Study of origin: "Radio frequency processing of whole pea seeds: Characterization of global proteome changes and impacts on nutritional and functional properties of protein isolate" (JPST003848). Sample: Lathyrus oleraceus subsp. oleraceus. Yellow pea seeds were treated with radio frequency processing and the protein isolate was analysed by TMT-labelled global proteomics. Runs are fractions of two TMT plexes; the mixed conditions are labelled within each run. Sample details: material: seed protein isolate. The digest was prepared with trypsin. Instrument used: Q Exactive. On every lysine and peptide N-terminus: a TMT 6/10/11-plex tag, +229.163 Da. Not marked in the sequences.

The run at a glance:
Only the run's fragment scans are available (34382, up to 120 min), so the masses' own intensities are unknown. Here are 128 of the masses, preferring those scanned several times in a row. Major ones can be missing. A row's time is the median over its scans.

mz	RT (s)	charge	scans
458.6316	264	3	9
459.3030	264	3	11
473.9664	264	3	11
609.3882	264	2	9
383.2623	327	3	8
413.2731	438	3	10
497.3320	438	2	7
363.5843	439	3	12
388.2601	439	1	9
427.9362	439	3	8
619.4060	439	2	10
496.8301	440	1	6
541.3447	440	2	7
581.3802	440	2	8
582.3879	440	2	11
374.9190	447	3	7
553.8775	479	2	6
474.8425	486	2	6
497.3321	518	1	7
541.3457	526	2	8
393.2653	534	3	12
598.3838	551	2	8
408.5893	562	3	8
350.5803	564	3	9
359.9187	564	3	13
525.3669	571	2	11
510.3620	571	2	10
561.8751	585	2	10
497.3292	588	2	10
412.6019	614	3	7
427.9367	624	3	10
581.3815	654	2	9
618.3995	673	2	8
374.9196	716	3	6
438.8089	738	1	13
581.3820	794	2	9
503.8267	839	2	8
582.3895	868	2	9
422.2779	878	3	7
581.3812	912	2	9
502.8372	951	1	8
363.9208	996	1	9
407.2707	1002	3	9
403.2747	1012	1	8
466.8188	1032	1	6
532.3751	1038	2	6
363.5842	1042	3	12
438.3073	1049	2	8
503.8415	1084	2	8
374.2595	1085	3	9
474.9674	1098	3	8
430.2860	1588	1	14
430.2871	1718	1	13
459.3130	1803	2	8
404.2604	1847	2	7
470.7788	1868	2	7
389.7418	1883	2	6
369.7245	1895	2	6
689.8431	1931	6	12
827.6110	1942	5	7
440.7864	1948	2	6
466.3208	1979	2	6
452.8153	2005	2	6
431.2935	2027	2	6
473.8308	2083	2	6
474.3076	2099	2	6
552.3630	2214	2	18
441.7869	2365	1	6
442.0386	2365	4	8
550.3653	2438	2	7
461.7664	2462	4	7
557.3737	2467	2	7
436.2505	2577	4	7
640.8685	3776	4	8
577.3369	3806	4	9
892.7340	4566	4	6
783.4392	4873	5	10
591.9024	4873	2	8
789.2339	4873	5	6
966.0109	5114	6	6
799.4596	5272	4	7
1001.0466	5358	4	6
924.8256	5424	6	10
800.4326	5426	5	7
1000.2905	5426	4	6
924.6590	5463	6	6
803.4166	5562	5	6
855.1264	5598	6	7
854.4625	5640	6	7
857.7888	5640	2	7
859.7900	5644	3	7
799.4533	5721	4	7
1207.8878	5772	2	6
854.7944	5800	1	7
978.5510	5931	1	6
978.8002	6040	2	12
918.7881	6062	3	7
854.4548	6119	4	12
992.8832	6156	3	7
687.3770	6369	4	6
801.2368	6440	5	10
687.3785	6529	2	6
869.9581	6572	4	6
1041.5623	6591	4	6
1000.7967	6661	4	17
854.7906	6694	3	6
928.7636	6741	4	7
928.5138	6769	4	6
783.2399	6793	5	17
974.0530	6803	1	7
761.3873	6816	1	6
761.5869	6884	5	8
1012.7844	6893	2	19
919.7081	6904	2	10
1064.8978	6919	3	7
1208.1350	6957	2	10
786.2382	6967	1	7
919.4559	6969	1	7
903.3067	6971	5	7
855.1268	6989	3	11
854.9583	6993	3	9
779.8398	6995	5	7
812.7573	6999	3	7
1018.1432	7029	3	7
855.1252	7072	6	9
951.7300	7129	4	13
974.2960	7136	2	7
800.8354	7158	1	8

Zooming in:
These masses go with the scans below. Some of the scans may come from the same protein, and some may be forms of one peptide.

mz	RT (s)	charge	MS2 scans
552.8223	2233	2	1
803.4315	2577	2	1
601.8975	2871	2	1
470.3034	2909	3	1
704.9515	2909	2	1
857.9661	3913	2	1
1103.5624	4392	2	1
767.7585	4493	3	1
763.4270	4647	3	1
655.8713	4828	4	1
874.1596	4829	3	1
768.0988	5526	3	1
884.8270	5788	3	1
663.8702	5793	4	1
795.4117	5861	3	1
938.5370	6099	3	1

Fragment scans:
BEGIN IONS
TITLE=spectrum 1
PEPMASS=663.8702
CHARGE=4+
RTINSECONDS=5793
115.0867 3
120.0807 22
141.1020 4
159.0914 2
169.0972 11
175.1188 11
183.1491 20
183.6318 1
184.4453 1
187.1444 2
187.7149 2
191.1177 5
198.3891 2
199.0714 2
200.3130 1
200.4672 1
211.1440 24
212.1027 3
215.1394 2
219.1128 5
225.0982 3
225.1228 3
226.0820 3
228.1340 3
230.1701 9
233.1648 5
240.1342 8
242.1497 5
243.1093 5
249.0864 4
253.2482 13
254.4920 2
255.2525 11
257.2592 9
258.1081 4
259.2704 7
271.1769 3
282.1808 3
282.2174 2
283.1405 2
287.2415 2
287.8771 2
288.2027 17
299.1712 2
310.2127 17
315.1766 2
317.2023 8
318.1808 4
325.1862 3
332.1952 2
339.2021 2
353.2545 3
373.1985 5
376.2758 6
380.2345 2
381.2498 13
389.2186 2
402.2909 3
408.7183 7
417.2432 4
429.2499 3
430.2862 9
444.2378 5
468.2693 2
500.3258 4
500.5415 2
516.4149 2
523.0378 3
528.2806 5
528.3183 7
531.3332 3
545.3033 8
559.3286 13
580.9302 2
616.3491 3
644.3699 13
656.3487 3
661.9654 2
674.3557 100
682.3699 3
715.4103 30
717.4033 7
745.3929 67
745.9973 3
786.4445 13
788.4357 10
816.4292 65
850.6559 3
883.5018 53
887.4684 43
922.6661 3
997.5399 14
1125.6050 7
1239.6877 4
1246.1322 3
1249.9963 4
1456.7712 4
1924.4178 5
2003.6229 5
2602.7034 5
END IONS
Candidates, best first:
  SLEDAAAPLVAFLQNPAAVQELR (confidence 99%)
Source protein: Eukaryotic translation initiation factor 3 subunit E (KIW84_062664, A0A9D4W7U7)
Fragment ions: 120.0807 immonium F, 141.1020 internal-AP-CO, 169.0972 internal-AP, 175.1188 y1, 183.1491 internal-PL-CO, 191.1177 internal-AF-CO, 211.1440 internal-PL, 212.1027 internal-NP, 219.1128 internal-AF, 228.1340 internal-VQ, 230.1701 tag ion, 240.1342 internal-AAP, 242.1497 internal-LQ, 243.1093 internal-QN, 258.1081 internal-QE, 271.1769 y2-NH3, 282.1808 internal-APL, 283.1405 internal-NPA, 288.2027 y2, 299.1712 internal-AVQ, 310.2127 internal-PLV, 317.2023 b1, 318.1808 internal-VAF, 332.1952 internal-AFL, 339.2021 internal-PAAV, 381.2498 internal-APLV, 389.2186 internal-FLQ, 402.2909 a2, 417.2432 y3, 430.2862 b2, 528.2806 y4-NH3, 528.3183 internal-PLVAF, 531.3332 a3, 545.3033 y4, 559.3286 b3, 644.3699 y5, 656.3487 b4-H2O, 674.3557 b4, 715.4103 y6, 745.3929 b5, 786.4445 y7, 788.4357 a6, 816.4292 b6, 883.5018 y8, 887.4684 b7, 997.5399 y9, 1125.6050 y10

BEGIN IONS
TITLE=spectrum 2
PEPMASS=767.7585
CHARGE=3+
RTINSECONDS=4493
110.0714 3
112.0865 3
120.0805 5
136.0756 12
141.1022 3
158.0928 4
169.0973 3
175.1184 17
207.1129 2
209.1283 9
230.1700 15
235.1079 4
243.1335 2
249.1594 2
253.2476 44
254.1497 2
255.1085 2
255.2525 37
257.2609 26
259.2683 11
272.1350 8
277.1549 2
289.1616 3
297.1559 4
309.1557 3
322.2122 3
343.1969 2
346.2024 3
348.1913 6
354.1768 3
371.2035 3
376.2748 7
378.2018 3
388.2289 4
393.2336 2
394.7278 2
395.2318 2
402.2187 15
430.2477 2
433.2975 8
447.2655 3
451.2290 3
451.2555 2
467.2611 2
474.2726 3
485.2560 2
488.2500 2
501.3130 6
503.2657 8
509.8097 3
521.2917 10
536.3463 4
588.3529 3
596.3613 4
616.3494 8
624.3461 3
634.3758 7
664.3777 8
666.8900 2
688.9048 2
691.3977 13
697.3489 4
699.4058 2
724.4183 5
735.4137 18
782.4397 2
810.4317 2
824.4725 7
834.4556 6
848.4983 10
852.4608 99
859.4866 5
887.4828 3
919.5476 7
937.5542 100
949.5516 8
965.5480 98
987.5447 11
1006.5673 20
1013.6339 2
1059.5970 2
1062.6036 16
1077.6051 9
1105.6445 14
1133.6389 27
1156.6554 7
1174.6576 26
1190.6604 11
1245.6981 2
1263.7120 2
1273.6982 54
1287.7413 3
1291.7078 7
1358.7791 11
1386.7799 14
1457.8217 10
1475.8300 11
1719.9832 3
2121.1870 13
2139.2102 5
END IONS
Candidates, best first:
  YQIGPAQIEALYQYGK picked at isotope +1 (confidence 90%)
Source protein: a variant or close relative of Eukaryotic translation initiation factor 3 subunit E (KIW84_062664, A0A9D4W7U7)
Fragment ions: 136.0756 immonium Y, 230.1700 tag ion, 376.2748 y1, 393.2336 b1, 433.2975 y2, 521.2917 b2, 596.3613 y3, 634.3758 b3, 691.3977 b4, 724.4183 y4, 859.4866 b6, 887.4828 y5, 987.5447 b7

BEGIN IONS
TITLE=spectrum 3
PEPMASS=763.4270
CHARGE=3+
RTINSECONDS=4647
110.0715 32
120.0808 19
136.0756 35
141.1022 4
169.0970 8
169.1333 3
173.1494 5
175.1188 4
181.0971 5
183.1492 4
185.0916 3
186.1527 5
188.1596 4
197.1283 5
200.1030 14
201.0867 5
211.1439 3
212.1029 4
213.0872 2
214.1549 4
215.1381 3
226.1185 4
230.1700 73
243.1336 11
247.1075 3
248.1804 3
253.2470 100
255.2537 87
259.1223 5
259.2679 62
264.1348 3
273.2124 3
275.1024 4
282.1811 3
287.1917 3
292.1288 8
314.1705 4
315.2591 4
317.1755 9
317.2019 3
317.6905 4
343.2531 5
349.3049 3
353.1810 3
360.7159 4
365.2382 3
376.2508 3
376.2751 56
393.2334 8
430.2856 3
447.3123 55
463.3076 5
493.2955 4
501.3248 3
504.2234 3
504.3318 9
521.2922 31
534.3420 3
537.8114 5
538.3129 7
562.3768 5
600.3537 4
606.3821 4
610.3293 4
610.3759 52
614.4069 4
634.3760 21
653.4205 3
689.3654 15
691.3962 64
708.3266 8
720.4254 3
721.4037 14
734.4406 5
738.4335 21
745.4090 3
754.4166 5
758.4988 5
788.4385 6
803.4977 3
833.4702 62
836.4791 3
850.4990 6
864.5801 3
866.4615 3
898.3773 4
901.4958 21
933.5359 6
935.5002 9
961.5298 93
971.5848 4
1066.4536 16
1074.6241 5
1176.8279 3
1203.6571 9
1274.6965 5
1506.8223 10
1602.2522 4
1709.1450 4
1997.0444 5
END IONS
Candidates, best first:
  YQIGAAQIEALYQYAK (confidence 99%)
Source protein: Eukaryotic translation initiation factor 3 subunit E (KIW84_062664, A0A9D4W7U7)
Fragment ions: 136.0756 immonium Y, 200.1030 internal-AQ, 201.0867 internal-EA, 215.1381 internal-IE-CO, 230.1700 tag ion, 243.1336 internal-IE, 264.1348 internal-YQ-CO, 292.1288 internal-YQ, 314.1705 internal-IEA, 365.2382 a1, 376.2751 y1, 393.2334 b1, 430.2856 y2-NH3, 447.3123 y2, 493.2955 a2, 521.2922 b2, 606.3821 a3, 610.3759 y3, 634.3760 b3, 691.3962 b4, 720.4254 y4-H2O, 721.4037 y4-NH3, 738.4335 y4, 745.4090 b5-NH3, 833.4702 b6, 901.4958 y5, 933.5359 a7, 961.5298 b7, 1203.6571 b9, 1274.6965 b10

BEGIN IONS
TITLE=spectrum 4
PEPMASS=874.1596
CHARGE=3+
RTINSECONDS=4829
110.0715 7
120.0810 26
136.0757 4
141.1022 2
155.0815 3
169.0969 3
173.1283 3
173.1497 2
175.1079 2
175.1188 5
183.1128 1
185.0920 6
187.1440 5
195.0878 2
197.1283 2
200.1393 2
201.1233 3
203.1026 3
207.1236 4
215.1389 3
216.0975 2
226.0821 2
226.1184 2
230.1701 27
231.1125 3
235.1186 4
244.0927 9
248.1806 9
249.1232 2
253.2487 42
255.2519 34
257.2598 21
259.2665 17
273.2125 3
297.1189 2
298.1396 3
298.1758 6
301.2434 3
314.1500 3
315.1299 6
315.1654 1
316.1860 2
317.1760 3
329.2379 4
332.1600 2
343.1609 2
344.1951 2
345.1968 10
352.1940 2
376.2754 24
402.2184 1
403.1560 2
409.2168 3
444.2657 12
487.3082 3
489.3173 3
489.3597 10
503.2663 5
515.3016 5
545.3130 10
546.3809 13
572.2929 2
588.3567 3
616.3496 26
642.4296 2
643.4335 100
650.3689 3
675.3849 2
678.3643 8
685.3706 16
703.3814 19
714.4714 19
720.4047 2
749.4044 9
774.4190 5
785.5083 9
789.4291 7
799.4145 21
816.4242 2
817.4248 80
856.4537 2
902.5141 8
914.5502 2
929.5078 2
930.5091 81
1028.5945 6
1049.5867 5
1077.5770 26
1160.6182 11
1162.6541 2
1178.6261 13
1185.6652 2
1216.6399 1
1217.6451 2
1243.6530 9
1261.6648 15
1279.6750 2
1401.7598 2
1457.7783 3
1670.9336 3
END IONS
Candidates, best first:
  VDTASNLFTTITVNEAAPGLK (confidence 99%)
Source protein: Mitochondrial porin (KIW84_011940, A0A9D5BGC6)
Fragment ions: 120.0810 immonium F, 141.1022 internal-AP-CO, 155.0815 internal-PG, 169.0969 internal-AP, 173.1283 internal-TV-CO, 175.1079 internal-TT-CO, 183.1128 internal-TV-H2O, 185.0920 internal-TT-H2O, 187.1440 internal-TI-CO, 197.1283 internal-TI-H2O, 201.1233 internal-TV, 203.1026 internal-TT, 215.1389 internal-TI, 216.0975 internal-NE-CO, 226.0821 internal-NE-H2O, 226.1184 internal-APG, 230.1701 tag ion, 231.1125 internal-FT-H2O, 244.0927 internal-NE, 249.1232 internal-FT, 297.1189 internal-NEA-H2O, 298.1758 internal-TTI-H2O, 301.2434 a1, 315.1299 internal-NEA, 315.1654 internal-SNL, 316.1860 internal-TTI, 329.2379 b1, 343.1609 internal-VNE, 376.2754 y1, 444.2657 b2, 489.3597 y2, 545.3130 b3, 546.3809 y3, 588.3567 a4, 616.3496 b4, 643.4335 y4, 675.3849 a5, 685.3706 b5-H2O, 703.3814 b5, 714.4714 y5, 785.5083 y6, 789.4291 a6, 799.4145 b6-H2O, 817.4248 b6, 902.5141 a7, 914.5502 y7, 930.5091 b7, 1028.5945 y8, 1049.5867 a8, 1077.5770 b8, 1160.6182 b9-H2O, 1178.6261 b9, 1261.6648 b10-H2O, 1279.6750 b10

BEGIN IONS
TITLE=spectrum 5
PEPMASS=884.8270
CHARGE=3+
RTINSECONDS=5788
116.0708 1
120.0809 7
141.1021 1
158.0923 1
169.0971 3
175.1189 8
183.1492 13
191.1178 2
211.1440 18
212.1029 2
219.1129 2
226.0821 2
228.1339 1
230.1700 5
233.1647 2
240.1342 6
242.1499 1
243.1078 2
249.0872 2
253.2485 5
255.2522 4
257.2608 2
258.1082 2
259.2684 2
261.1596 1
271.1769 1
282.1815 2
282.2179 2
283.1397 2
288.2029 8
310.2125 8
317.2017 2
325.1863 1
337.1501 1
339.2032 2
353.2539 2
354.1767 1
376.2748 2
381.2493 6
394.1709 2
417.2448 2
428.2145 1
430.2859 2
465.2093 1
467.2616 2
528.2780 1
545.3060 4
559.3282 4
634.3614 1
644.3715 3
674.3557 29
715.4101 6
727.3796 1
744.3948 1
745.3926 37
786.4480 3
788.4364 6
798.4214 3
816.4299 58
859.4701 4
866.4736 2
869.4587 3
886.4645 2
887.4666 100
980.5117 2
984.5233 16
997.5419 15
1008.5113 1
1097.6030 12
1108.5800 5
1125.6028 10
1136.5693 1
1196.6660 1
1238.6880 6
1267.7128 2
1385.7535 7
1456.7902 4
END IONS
Same neutral mass as scan 1, at another charge and at about the same time. Recurring here: that scan's y2, y3, y4, y5, y6, y7, y9 and y10.
Candidates, best first:
  SLEDAAAPLVAFLQNPAAVQELR (confidence 99%)
Source protein: Eukaryotic translation initiation factor 3 subunit E (KIW84_062664, A0A9D4W7U7)
Fragment ions: 120.0809 immonium F, 141.1021 internal-AP-CO, 158.0923 y1-NH3, 169.0971 internal-AP, 175.1189 y1, 183.1492 internal-PL-CO, 191.1178 internal-AF-CO, 211.1440 internal-PL, 212.1029 internal-NP, 219.1129 internal-AF, 228.1339 internal-VQ, 230.1700 tag ion, 233.1647 internal-FL-CO, 240.1342 internal-AAP, 242.1499 internal-LQ, 243.1078 internal-QN, 258.1082 internal-QE, 261.1596 internal-FL, 271.1769 y2-NH3, 282.1815 internal-APL, 283.1397 internal-NPA, 288.2029 y2, 310.2125 internal-PLV, 317.2017 b1, 339.2032 internal-PAAV, 354.1767 internal-NPAA, 381.2493 internal-APLV, 417.2448 y3, 428.2145 internal-AVQE, 430.2859 b2, 467.2616 internal-PAAVQ, 528.2780 y4-NH3, 545.3060 y4, 559.3282 b3, 644.3715 y5, 674.3557 b4, 715.4101 y6, 727.3796 b5-H2O, 745.3926 b5, 786.4480 y7, 788.4364 a6, 798.4214 b6-H2O, 816.4299 b6, 859.4701 a7, 866.4736 y8-NH3, 869.4587 b7-H2O, 887.4666 b7, 980.5117 y9-NH3, 984.5233 b8, 997.5419 y9, 1097.6030 b9, 1108.5800 y10-NH3, 1125.6028 y10, 1196.6660 b10, 1238.6880 y11, 1267.7128 b11, 1385.7535 y12, 1456.7902 y13

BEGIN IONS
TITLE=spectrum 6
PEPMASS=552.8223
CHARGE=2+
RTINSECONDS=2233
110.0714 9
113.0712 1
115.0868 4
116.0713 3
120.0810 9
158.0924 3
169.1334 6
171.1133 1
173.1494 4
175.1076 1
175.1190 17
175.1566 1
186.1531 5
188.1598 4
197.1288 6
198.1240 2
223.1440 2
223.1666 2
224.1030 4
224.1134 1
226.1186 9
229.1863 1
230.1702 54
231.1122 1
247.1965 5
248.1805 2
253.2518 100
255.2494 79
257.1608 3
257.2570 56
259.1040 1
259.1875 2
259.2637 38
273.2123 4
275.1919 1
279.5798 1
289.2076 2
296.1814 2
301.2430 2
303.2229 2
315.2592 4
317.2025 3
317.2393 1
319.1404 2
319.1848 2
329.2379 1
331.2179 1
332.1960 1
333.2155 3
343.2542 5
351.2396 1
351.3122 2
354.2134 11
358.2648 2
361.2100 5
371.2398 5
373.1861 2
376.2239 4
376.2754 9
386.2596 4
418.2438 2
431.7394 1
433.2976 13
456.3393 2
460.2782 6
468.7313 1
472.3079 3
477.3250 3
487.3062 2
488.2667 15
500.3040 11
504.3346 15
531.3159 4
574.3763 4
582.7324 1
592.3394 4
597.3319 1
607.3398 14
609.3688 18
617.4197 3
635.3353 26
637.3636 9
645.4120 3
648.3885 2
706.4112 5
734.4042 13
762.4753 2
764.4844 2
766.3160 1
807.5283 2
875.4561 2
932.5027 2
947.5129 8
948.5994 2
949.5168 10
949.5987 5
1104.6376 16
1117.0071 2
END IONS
Candidates, best first:
  SNGFVPVR (confidence 90%)
Source protein: N-acyl-aliphatic-L-amino acid amidohydrolase (KIW84_022447, A0A9D4YAH0)
Fragment ions: 120.0810 immonium F, 158.0924 y1-NH3, 175.1190 y1, 230.1702 tag ion, 257.1608 y2-NH3, 289.2076 a1, 317.2025 b1, 354.2134 y3-NH3, 371.2398 y3, 488.2667 b3, 607.3398 a4, 635.3353 b4, 706.4112 a5, 734.4042 b5, 1104.6376 prec

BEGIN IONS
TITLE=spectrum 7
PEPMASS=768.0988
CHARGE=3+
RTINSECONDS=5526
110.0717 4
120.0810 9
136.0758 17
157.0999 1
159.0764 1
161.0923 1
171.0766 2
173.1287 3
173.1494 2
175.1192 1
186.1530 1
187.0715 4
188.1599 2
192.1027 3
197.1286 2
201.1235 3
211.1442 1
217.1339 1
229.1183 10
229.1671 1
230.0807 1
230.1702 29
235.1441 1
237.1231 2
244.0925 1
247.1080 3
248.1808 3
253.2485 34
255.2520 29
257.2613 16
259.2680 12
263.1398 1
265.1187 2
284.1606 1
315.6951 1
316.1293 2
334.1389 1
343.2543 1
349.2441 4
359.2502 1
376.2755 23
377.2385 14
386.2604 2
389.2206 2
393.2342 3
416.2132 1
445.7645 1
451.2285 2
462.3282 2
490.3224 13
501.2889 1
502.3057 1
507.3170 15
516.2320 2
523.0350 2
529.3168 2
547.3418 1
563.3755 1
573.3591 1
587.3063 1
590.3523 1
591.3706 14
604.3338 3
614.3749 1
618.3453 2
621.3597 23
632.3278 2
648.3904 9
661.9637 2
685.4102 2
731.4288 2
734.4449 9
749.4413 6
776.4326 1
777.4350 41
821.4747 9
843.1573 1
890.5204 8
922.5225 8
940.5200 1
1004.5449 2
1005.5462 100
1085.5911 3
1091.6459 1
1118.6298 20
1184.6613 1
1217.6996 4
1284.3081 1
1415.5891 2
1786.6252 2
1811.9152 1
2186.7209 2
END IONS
Candidates, best first:
  FITGELDLVYTSLNMK (confidence 99%)
Source protein: soluble epoxide hydrolase (KIW84_030581, A0A9D4XQU0)
Fragment ions: 120.0810 immonium F, 136.0758 immonium Y, 159.0764 internal-TG, 173.1287 internal-SL-CO, 187.0715 internal-GE, 201.1235 internal-SL, 229.1183 internal-LD, 230.1702 tag ion, 235.1441 internal-VY-CO, 237.1231 internal-YT-CO, 247.1080 internal-YT-H2O, 263.1398 internal-VY, 265.1187 internal-YT, 349.2441 a1, 359.2502 y1-NH3, 376.2755 y1, 377.2385 b1, 416.2132 internal-TSLN, 462.3282 a2, 490.3224 b2, 507.3170 y2, 563.3755 a3, 573.3591 b3-H2O, 591.3706 b3, 604.3338 y3-NH3, 621.3597 y3, 648.3904 b4, 734.4449 y4, 749.4413 a5, 777.4350 b5, 821.4747 y5, 890.5204 b6, 922.5225 y6, 1005.5462 b7, 1085.5911 y7, 1118.6298 b8, 1184.6613 y8, 1217.6996 b9

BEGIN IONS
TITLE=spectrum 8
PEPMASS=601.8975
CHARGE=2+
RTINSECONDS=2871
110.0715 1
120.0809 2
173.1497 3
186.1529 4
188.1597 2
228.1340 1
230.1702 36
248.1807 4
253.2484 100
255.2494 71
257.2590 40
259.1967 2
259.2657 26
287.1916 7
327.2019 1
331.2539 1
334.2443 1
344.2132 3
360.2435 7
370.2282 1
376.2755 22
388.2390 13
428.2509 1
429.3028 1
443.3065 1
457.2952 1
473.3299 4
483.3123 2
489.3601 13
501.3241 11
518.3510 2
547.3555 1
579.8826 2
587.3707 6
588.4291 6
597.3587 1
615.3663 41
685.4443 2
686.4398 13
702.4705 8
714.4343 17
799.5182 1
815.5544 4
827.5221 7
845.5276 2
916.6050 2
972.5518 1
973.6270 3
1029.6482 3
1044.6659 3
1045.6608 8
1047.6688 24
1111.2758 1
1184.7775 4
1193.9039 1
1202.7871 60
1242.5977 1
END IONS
Candidates, best first:
  GTLNVLK (confidence 99%)
Source protein: NAD-dependent epimerase/dehydratase domain-containing protein (KIW84_010005, A0A9D5B967)
Fragment ions: 230.1702 tag ion, 259.1967 a1, 287.1916 b1, 327.2019 internal-LNV, 360.2435 a2, 370.2282 b2-H2O, 376.2755 y1, 388.2390 b2, 428.2509 internal-TLNV, 473.3299 a3, 483.3123 b3-H2O, 489.3601 y2, 501.3241 b3, 587.3707 a4, 588.4291 y3, 597.3587 b4-H2O, 615.3663 b4, 685.4443 y4-NH3, 686.4398 a5, 702.4705 y4, 714.4343 b5, 799.5182 a6, 815.5544 y5, 827.5221 b6, 916.6050 y6, 1202.7871 prec

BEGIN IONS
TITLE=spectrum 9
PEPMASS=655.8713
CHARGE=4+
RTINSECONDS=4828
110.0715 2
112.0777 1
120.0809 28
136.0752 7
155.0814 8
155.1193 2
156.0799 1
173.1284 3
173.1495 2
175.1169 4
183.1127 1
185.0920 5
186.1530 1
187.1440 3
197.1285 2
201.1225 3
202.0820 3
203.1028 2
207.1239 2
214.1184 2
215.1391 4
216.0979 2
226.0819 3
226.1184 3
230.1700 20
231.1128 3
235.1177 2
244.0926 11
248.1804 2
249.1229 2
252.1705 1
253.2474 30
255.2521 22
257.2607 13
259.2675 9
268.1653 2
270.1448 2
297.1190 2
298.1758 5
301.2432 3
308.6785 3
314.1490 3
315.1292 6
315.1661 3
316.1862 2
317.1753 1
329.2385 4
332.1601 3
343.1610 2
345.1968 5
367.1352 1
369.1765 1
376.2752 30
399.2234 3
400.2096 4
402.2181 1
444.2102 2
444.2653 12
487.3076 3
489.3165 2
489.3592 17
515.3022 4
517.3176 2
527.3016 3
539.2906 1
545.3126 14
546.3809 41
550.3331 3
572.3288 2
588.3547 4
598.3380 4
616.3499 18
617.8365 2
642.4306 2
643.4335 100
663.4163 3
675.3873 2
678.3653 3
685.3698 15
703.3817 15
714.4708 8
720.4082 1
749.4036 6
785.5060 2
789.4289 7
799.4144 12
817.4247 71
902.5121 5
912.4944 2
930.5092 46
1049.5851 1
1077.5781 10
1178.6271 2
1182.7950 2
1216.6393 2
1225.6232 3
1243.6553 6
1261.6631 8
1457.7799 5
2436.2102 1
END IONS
Same neutral mass as scan 4, at another charge and at about the same time. The peaks in common include scan 4's b8, b9, y1, y2, y3, y4, y5 and y6.
Candidates, best first:
  VDTASNLFTTITVNEAAPGLK (confidence 99%)
Source protein: Mitochondrial porin (KIW84_011940, A0A9D5BGC6)
Fragment ions: 120.0809 immonium F, 155.0814 internal-PG, 173.1284 internal-TV-CO, 183.1127 internal-TV-H2O, 185.0920 internal-TT-H2O, 187.1440 internal-TI-CO, 197.1285 internal-TI-H2O, 201.1225 internal-TV, 202.0820 internal-SN, 203.1028 internal-TT, 214.1184 internal-VN, 215.1391 internal-TI, 216.0979 internal-NE-CO, 226.0819 internal-NE-H2O, 226.1184 internal-APG, 230.1700 tag ion, 231.1128 internal-FT-H2O, 244.0926 internal-NE, 249.1229 internal-FT, 268.1653 internal-PGL, 297.1190 internal-NEA-H2O, 298.1758 internal-TTI-H2O, 301.2432 a1, 315.1292 internal-NEA, 315.1661 internal-SNL, 316.1862 internal-TTI, 329.2385 b1, 343.1610 internal-VNE, 369.1765 internal-EAAP, 376.2752 y1, 444.2102 internal-TVNE, 444.2653 b2, 489.3592 y2, 517.3176 a3, 527.3016 b3-H2O, 545.3126 b3, 546.3809 y3, 588.3547 a4, 598.3380 b4-H2O, 616.3499 b4, 643.4335 y4, 675.3873 a5, 685.3698 b5-H2O, 703.3817 b5, 714.4708 y5, 785.5060 y6, 789.4289 a6, 799.4144 b6-H2O, 817.4247 b6, 902.5121 a7, 912.4944 b7-H2O, 930.5092 b7, 1049.5851 a8, 1077.5781 b8, 1178.6271 b9, 1261.6631 b10-H2O

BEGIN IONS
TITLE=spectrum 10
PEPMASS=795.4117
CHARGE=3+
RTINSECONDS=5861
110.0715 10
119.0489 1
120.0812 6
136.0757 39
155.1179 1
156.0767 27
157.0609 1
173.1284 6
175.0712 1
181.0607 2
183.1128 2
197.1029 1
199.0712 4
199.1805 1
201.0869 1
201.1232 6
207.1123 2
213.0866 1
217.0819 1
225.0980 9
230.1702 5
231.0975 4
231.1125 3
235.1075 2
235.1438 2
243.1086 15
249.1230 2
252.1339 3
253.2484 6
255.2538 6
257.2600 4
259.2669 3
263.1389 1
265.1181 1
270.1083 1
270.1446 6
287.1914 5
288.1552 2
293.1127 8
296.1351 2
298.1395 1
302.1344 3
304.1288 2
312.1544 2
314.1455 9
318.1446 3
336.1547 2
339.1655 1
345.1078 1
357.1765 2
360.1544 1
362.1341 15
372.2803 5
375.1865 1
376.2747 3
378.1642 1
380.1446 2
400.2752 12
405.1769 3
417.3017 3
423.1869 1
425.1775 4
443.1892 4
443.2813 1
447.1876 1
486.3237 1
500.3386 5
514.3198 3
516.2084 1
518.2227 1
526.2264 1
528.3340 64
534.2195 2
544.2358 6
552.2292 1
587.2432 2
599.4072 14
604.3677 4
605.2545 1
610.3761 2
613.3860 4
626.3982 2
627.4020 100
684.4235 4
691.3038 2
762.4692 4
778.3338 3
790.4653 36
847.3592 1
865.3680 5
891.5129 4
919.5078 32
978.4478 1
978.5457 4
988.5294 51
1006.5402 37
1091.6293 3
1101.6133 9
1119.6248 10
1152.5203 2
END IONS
Candidates, best first:
  GIQVYESLISSLSSFTEASH (confidence 99%)
Source protein: N-acyl-aliphatic-L-amino acid amidohydrolase (KIW84_022447, A0A9D4YAH0)
Fragment ions: 110.0715 immonium H, 120.0812 immonium F, 136.0757 immonium Y, 156.0767 y1, 157.0609 internal-SS-H2O, 173.1284 internal-SL-CO, 175.0712 internal-SS, 183.1128 internal-SL-H2O, 199.0712 internal-ES-H2O, 201.0869 internal-EA, 201.1232 internal-SL, 207.1123 internal-SF-CO, 213.0866 internal-TE-H2O, 217.0819 internal-ES, 225.0980 y2-H2O, 230.1702 tag ion, 231.0975 internal-TE, 231.1125 internal-FT-H2O, 235.1075 internal-SF, 235.1438 internal-VY-CO, 243.1086 y2, 249.1230 internal-FT, 263.1389 internal-VY, 265.1181 internal-YE-CO, 270.1446 internal-ISS-H2O, 287.1914 b1, 288.1552 internal-ISS, 293.1127 internal-YE, 296.1351 y3-H2O, 302.1344 internal-TEA, 314.1455 y3, 318.1446 internal-SFT-H2O, 336.1547 internal-SFT, 360.1544 internal-FTE-H2O, 362.1341 internal-YES-H2O, 372.2803 a2, 375.1865 internal-SSLS, 378.1642 internal-FTE, 380.1446 internal-YES, 400.2752 b2, 423.1869 internal-SSFT, 425.1775 y4-H2O, 443.1892 y4, 500.3386 a3, 526.2264 y5-H2O, 528.3340 b3, 544.2358 y5, 599.4072 a4, 610.3761 b4-NH3, 627.4020 b4, 691.3038 y6, 762.4692 a5, 778.3338 y7, 790.4653 b5, 847.3592 y8-H2O, 865.3680 y8, 891.5129 a6, 919.5078 b6, 978.4478 y9, 978.5457 a7, 988.5294 b7-H2O, 1006.5402 b7, 1091.6293 a8, 1101.6133 b8-H2O, 1119.6248 b8, 1152.5203 y11

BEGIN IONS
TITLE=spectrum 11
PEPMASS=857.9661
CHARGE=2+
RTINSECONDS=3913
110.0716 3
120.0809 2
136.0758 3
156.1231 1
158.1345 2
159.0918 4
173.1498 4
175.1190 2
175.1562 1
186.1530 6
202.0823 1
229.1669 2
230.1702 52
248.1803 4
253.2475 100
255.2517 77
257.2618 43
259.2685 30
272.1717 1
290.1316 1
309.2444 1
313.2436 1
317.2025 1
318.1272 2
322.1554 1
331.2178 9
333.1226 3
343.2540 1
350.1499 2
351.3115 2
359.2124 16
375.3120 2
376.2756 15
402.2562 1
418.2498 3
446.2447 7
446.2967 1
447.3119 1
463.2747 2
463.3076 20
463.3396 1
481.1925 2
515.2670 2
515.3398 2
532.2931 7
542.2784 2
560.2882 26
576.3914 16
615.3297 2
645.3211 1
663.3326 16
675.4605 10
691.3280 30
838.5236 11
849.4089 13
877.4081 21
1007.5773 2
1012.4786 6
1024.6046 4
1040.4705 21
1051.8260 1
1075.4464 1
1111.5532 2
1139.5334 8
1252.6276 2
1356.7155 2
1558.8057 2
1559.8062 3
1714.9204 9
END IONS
Candidates, best first:
  ESNMWYVLSK (confidence 99%)
Source protein: NAD-dependent epimerase/dehydratase domain-containing protein (KIW84_010005, A0A9D5B967)
Fragment ions: 136.0758 immonium Y, 159.0918 immonium W, 230.1702 tag ion, 331.2178 a1, 333.1226 internal-SNM, 359.2124 b1, 376.2756 y1, 418.2498 a2, 446.2447 b2, 463.3076 y2, 481.1925 internal-MWY, 532.2931 a3, 542.2784 b3-H2O, 560.2882 b3, 576.3914 y3, 663.3326 a4, 675.4605 y4, 691.3280 b4, 838.5236 y5, 849.4089 a5, 877.4081 b5, 1007.5773 y6-NH3, 1012.4786 a6, 1024.6046 y6, 1040.4705 b6, 1139.5334 b7, 1252.6276 b8, 1356.7155 y9, 1714.9204 prec

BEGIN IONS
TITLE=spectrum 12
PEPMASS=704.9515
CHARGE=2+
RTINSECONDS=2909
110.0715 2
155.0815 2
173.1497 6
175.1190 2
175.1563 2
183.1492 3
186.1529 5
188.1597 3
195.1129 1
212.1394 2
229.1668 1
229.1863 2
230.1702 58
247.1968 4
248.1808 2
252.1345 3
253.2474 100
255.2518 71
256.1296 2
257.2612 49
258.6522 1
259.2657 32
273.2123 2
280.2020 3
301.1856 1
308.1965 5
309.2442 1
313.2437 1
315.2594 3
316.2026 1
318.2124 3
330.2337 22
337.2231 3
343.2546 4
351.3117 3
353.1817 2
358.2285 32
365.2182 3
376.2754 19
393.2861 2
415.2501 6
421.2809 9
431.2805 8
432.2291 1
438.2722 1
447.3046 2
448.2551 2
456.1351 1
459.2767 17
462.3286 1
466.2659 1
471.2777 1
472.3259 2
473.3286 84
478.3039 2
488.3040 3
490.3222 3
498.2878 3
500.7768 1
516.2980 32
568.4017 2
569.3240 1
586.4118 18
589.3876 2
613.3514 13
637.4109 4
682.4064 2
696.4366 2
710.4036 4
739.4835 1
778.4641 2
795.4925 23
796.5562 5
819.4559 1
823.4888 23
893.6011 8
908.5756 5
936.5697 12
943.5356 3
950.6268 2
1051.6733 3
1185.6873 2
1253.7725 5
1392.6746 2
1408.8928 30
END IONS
Candidates, best first:
  QTGPPILPK (confidence 99%)
Source protein: soluble epoxide hydrolase (KIW84_030581, A0A9D4XQU0)
Fragment ions: 230.1702 tag ion, 252.1345 internal-GPP, 256.1296 internal-TGP, 308.1965 internal-PPI, 330.2337 a1, 353.1817 internal-TGPP, 358.2285 b1, 365.2182 internal-GPPI, 376.2754 y1, 421.2809 internal-PPIL, 431.2805 a2, 447.3046 y6 2+, 459.2767 b2, 473.3286 y2, 488.3040 a3, 498.2878 b3-H2O, 516.2980 b3, 568.4017 y3-H2O, 586.4118 y3, 613.3514 b4, 682.4064 a5, 696.4366 prec-NH3 2+, 710.4036 b5, 795.4925 a6, 796.5562 y5, 823.4888 b6, 893.6011 y6, 908.5756 a7, 936.5697 b7, 950.6268 y7, 1051.6733 y8, 1408.8928 prec

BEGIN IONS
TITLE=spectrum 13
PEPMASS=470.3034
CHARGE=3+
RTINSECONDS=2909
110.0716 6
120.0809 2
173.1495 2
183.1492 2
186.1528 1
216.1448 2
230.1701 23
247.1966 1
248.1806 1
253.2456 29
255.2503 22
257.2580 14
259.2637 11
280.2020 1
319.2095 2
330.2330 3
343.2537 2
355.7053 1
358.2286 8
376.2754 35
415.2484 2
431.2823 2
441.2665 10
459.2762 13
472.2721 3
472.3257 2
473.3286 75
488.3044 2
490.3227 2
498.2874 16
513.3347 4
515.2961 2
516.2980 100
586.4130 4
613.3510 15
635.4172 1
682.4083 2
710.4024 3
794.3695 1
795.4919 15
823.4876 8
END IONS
Same neutral mass as scan 12, in a different charge state and at about the same time. The peaks in common include scan 12's b2, b3, b4, b5, b6, y1, y2 and y3.
Candidates, best first:
  QTGPPILPK (confidence 99%)
Source protein: soluble epoxide hydrolase (KIW84_030581, A0A9D4XQU0)
Fragment ions: 230.1701 tag ion, 330.2330 a1, 358.2286 b1, 376.2754 y1, 431.2823 a2, 441.2665 b2-H2O, 459.2762 b2, 473.3286 y2, 488.3044 a3, 498.2874 b3-H2O, 516.2980 b3, 586.4130 y3, 613.3510 b4, 682.4083 a5, 710.4024 b5, 795.4919 a6, 823.4876 b6

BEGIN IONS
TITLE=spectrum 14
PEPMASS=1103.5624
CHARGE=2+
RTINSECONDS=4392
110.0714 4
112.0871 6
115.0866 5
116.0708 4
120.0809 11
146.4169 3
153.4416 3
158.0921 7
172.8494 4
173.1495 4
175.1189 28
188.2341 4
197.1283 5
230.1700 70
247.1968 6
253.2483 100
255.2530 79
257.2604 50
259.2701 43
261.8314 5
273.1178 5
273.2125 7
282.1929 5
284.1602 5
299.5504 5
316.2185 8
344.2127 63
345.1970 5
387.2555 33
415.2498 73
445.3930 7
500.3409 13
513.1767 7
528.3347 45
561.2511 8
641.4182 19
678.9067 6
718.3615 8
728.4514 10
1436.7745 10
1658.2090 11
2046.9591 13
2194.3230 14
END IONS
Candidates, best first: no confident match

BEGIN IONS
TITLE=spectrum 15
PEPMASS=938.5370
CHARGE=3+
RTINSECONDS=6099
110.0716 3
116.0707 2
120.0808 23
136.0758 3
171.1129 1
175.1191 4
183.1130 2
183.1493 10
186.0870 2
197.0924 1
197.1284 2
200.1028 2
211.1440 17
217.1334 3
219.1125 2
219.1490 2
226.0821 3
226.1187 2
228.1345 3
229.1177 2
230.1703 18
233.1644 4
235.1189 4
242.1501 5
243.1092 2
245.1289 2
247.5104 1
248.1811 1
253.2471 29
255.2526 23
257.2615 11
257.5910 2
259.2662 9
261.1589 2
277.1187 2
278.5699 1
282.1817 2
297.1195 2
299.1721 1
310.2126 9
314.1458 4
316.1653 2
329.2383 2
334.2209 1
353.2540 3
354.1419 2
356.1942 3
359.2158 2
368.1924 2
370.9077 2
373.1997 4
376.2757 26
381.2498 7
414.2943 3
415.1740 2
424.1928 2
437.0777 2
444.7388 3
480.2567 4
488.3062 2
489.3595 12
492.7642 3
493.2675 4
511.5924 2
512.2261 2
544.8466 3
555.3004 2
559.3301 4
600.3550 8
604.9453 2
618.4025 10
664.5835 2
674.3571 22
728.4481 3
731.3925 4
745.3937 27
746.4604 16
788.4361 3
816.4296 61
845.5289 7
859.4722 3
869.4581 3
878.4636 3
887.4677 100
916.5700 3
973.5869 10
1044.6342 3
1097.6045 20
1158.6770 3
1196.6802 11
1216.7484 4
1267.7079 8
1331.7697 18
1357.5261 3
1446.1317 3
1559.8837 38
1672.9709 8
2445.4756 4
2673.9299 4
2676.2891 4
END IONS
Candidates, best first:
  SLEDAAAPLVAFLQNAGAVQELK (confidence 99%)
Source protein: a variant or close relative of Eukaryotic translation initiation factor 3 subunit E (KIW84_062664, A0A9D4W7U7)
Fragment ions: 120.0808 immonium F, 171.1129 internal-VA, 183.1493 internal-PL-CO, 186.0870 internal-NA, 200.1028 internal-AGA, 211.1440 internal-PL, 219.1125 internal-AF, 228.1345 internal-VQ, 230.1703 tag ion, 233.1644 internal-FL-CO, 242.1501 internal-LQ, 243.1092 internal-QN, 261.1589 internal-FL, 282.1817 internal-APL, 299.1721 internal-AVQ, 310.2126 internal-PLV, 314.1458 internal-QNA, 356.1942 internal-LQN, 376.2757 y1, 381.2498 internal-APLV, 489.3595 y2, 559.3301 b3, 618.4025 y3, 674.3571 b4, 728.4481 y4-H2O, 745.3937 b5, 746.4604 y4, 788.4361 a6, 816.4296 b6, 845.5289 y5, 859.4722 a7, 869.4581 b7-H2O, 887.4677 b7, 916.5700 y6, 973.5869 y7, 1044.6342 y8, 1097.6045 b9, 1158.6770 y9, 1196.6802 b10, 1267.7079 b11

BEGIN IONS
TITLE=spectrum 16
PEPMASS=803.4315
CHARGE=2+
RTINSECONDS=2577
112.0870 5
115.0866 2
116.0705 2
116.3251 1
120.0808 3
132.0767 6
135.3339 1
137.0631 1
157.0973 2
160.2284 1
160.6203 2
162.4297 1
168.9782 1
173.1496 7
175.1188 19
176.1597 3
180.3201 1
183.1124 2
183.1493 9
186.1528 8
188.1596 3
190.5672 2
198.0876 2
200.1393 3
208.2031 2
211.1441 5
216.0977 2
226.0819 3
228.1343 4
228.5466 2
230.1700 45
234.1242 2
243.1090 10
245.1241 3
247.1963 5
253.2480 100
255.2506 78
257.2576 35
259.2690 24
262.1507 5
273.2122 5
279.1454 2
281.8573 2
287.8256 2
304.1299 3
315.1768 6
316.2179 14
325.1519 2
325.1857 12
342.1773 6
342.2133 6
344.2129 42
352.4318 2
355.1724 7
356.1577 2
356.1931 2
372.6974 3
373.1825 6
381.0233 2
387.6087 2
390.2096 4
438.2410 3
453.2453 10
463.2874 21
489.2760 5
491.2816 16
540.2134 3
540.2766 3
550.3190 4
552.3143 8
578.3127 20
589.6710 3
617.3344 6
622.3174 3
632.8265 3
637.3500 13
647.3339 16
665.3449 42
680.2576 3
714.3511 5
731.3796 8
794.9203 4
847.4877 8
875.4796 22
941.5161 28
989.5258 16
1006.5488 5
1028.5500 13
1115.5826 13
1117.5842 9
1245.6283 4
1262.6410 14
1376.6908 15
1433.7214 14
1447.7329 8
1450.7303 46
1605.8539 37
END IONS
Candidates, best first:
  NFSSPINQVQSR (confidence 99%)
Source protein: Eukaryotic translation initiation factor 3 subunit E (KIW84_062664, A0A9D4W7U7)
Fragment ions: 112.0870 immonium R-NH3, 120.0808 immonium F, 175.1188 y1, 230.1700 tag ion, 245.1241 y2-NH3, 262.1507 y2, 316.2179 a1, 325.1857 internal-PIN, 342.1773 internal-NQV, 344.2129 b1, 356.1931 internal-INQ, 373.1825 y3-NH3, 390.2096 y3, 453.2453 internal-PINQ, 463.2874 a2, 489.2760 y4, 491.2816 b2, 550.3190 a3, 552.3143 internal-PINQV, 578.3127 b3, 617.3344 y5, 637.3500 a4, 647.3339 b4-H2O, 665.3449 b4, 714.3511 y6-NH3, 731.3796 y6, 794.9203 prec-NH3 2+, 847.4877 a6, 875.4796 b6, 941.5161 y8, 989.5258 b7, 1028.5500 y9, 1115.5826 y10, 1117.5842 b8, 1245.6283 y11-NH3, 1262.6410 y11, 1605.8539 prec

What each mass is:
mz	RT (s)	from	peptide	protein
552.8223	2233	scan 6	SNGFVPVR	N-acyl-aliphatic-L-amino acid amidohydrolase (A0A9D4YAH0)
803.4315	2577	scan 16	NFSSPINQVQSR	Eukaryotic translation initiation factor 3 subunit E (A0A9D4W7U7)
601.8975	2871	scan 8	GTLNVLK	NAD-dependent epimerase/dehydratase domain-containing protein (A0A9D5B967)
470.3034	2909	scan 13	QTGPPILPK	soluble epoxide hydrolase (A0A9D4XQU0)
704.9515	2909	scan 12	QTGPPILPK	soluble epoxide hydrolase (A0A9D4XQU0)
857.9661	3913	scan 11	ESNMWYVLSK	NAD-dependent epimerase/dehydratase domain-containing protein (A0A9D5B967)
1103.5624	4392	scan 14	unknown	-
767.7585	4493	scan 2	YQIGPAQIEALYQYGK picked at isotope +1	a variant or close relative of Eukaryotic translation initiation factor 3 subunit E (A0A9D4W7U7)
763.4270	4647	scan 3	YQIGAAQIEALYQYAK	Eukaryotic translation initiation factor 3 subunit E (A0A9D4W7U7)
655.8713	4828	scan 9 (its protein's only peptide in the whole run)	VDTASNLFTTITVNEAAPGLK	Mitochondrial porin (A0A9D5BGC6) (rests on one peptide)
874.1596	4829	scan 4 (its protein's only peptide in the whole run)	VDTASNLFTTITVNEAAPGLK	Mitochondrial porin (A0A9D5BGC6) (rests on one peptide)
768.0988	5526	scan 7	FITGELDLVYTSLNMK	soluble epoxide hydrolase (A0A9D4XQU0)
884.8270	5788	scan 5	SLEDAAAPLVAFLQNPAAVQELR	Eukaryotic translation initiation factor 3 subunit E (A0A9D4W7U7)
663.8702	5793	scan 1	SLEDAAAPLVAFLQNPAAVQELR	Eukaryotic translation initiation factor 3 subunit E (A0A9D4W7U7)
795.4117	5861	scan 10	GIQVYESLISSLSSFTEASH	N-acyl-aliphatic-L-amino acid amidohydrolase (A0A9D4YAH0)
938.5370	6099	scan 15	SLEDAAAPLVAFLQNAGAVQELK	a variant or close relative of Eukaryotic translation initiation factor 3 subunit E (A0A9D4W7U7)

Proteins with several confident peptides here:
- Scans 1, 2, 3, 5, 15 and 16: 5 peptides of Eukaryotic translation initiation factor 3 subunit E (KIW84_062664, A0A9D4W7U7) or of its close relatives.
- Scans 6 and 10: 2 peptides of N-acyl-aliphatic-L-amino acid amidohydrolase (KIW84_022447, A0A9D4YAH0). These scans cover residues 174-181 and 443-462 of its 462 residues.
- Scans 7, 12 and 13: 2 peptides of soluble epoxide hydrolase (KIW84_030581, A0A9D4XQU0). These scans cover residues 182-190 and 257-272 of its 319 residues.
- Scans 8 and 11: 2 peptides of NAD-dependent epimerase/dehydratase domain-containing protein (KIW84_010005, A0A9D5B967). These scans cover residues 107-113 and 159-168 of its 325 residues.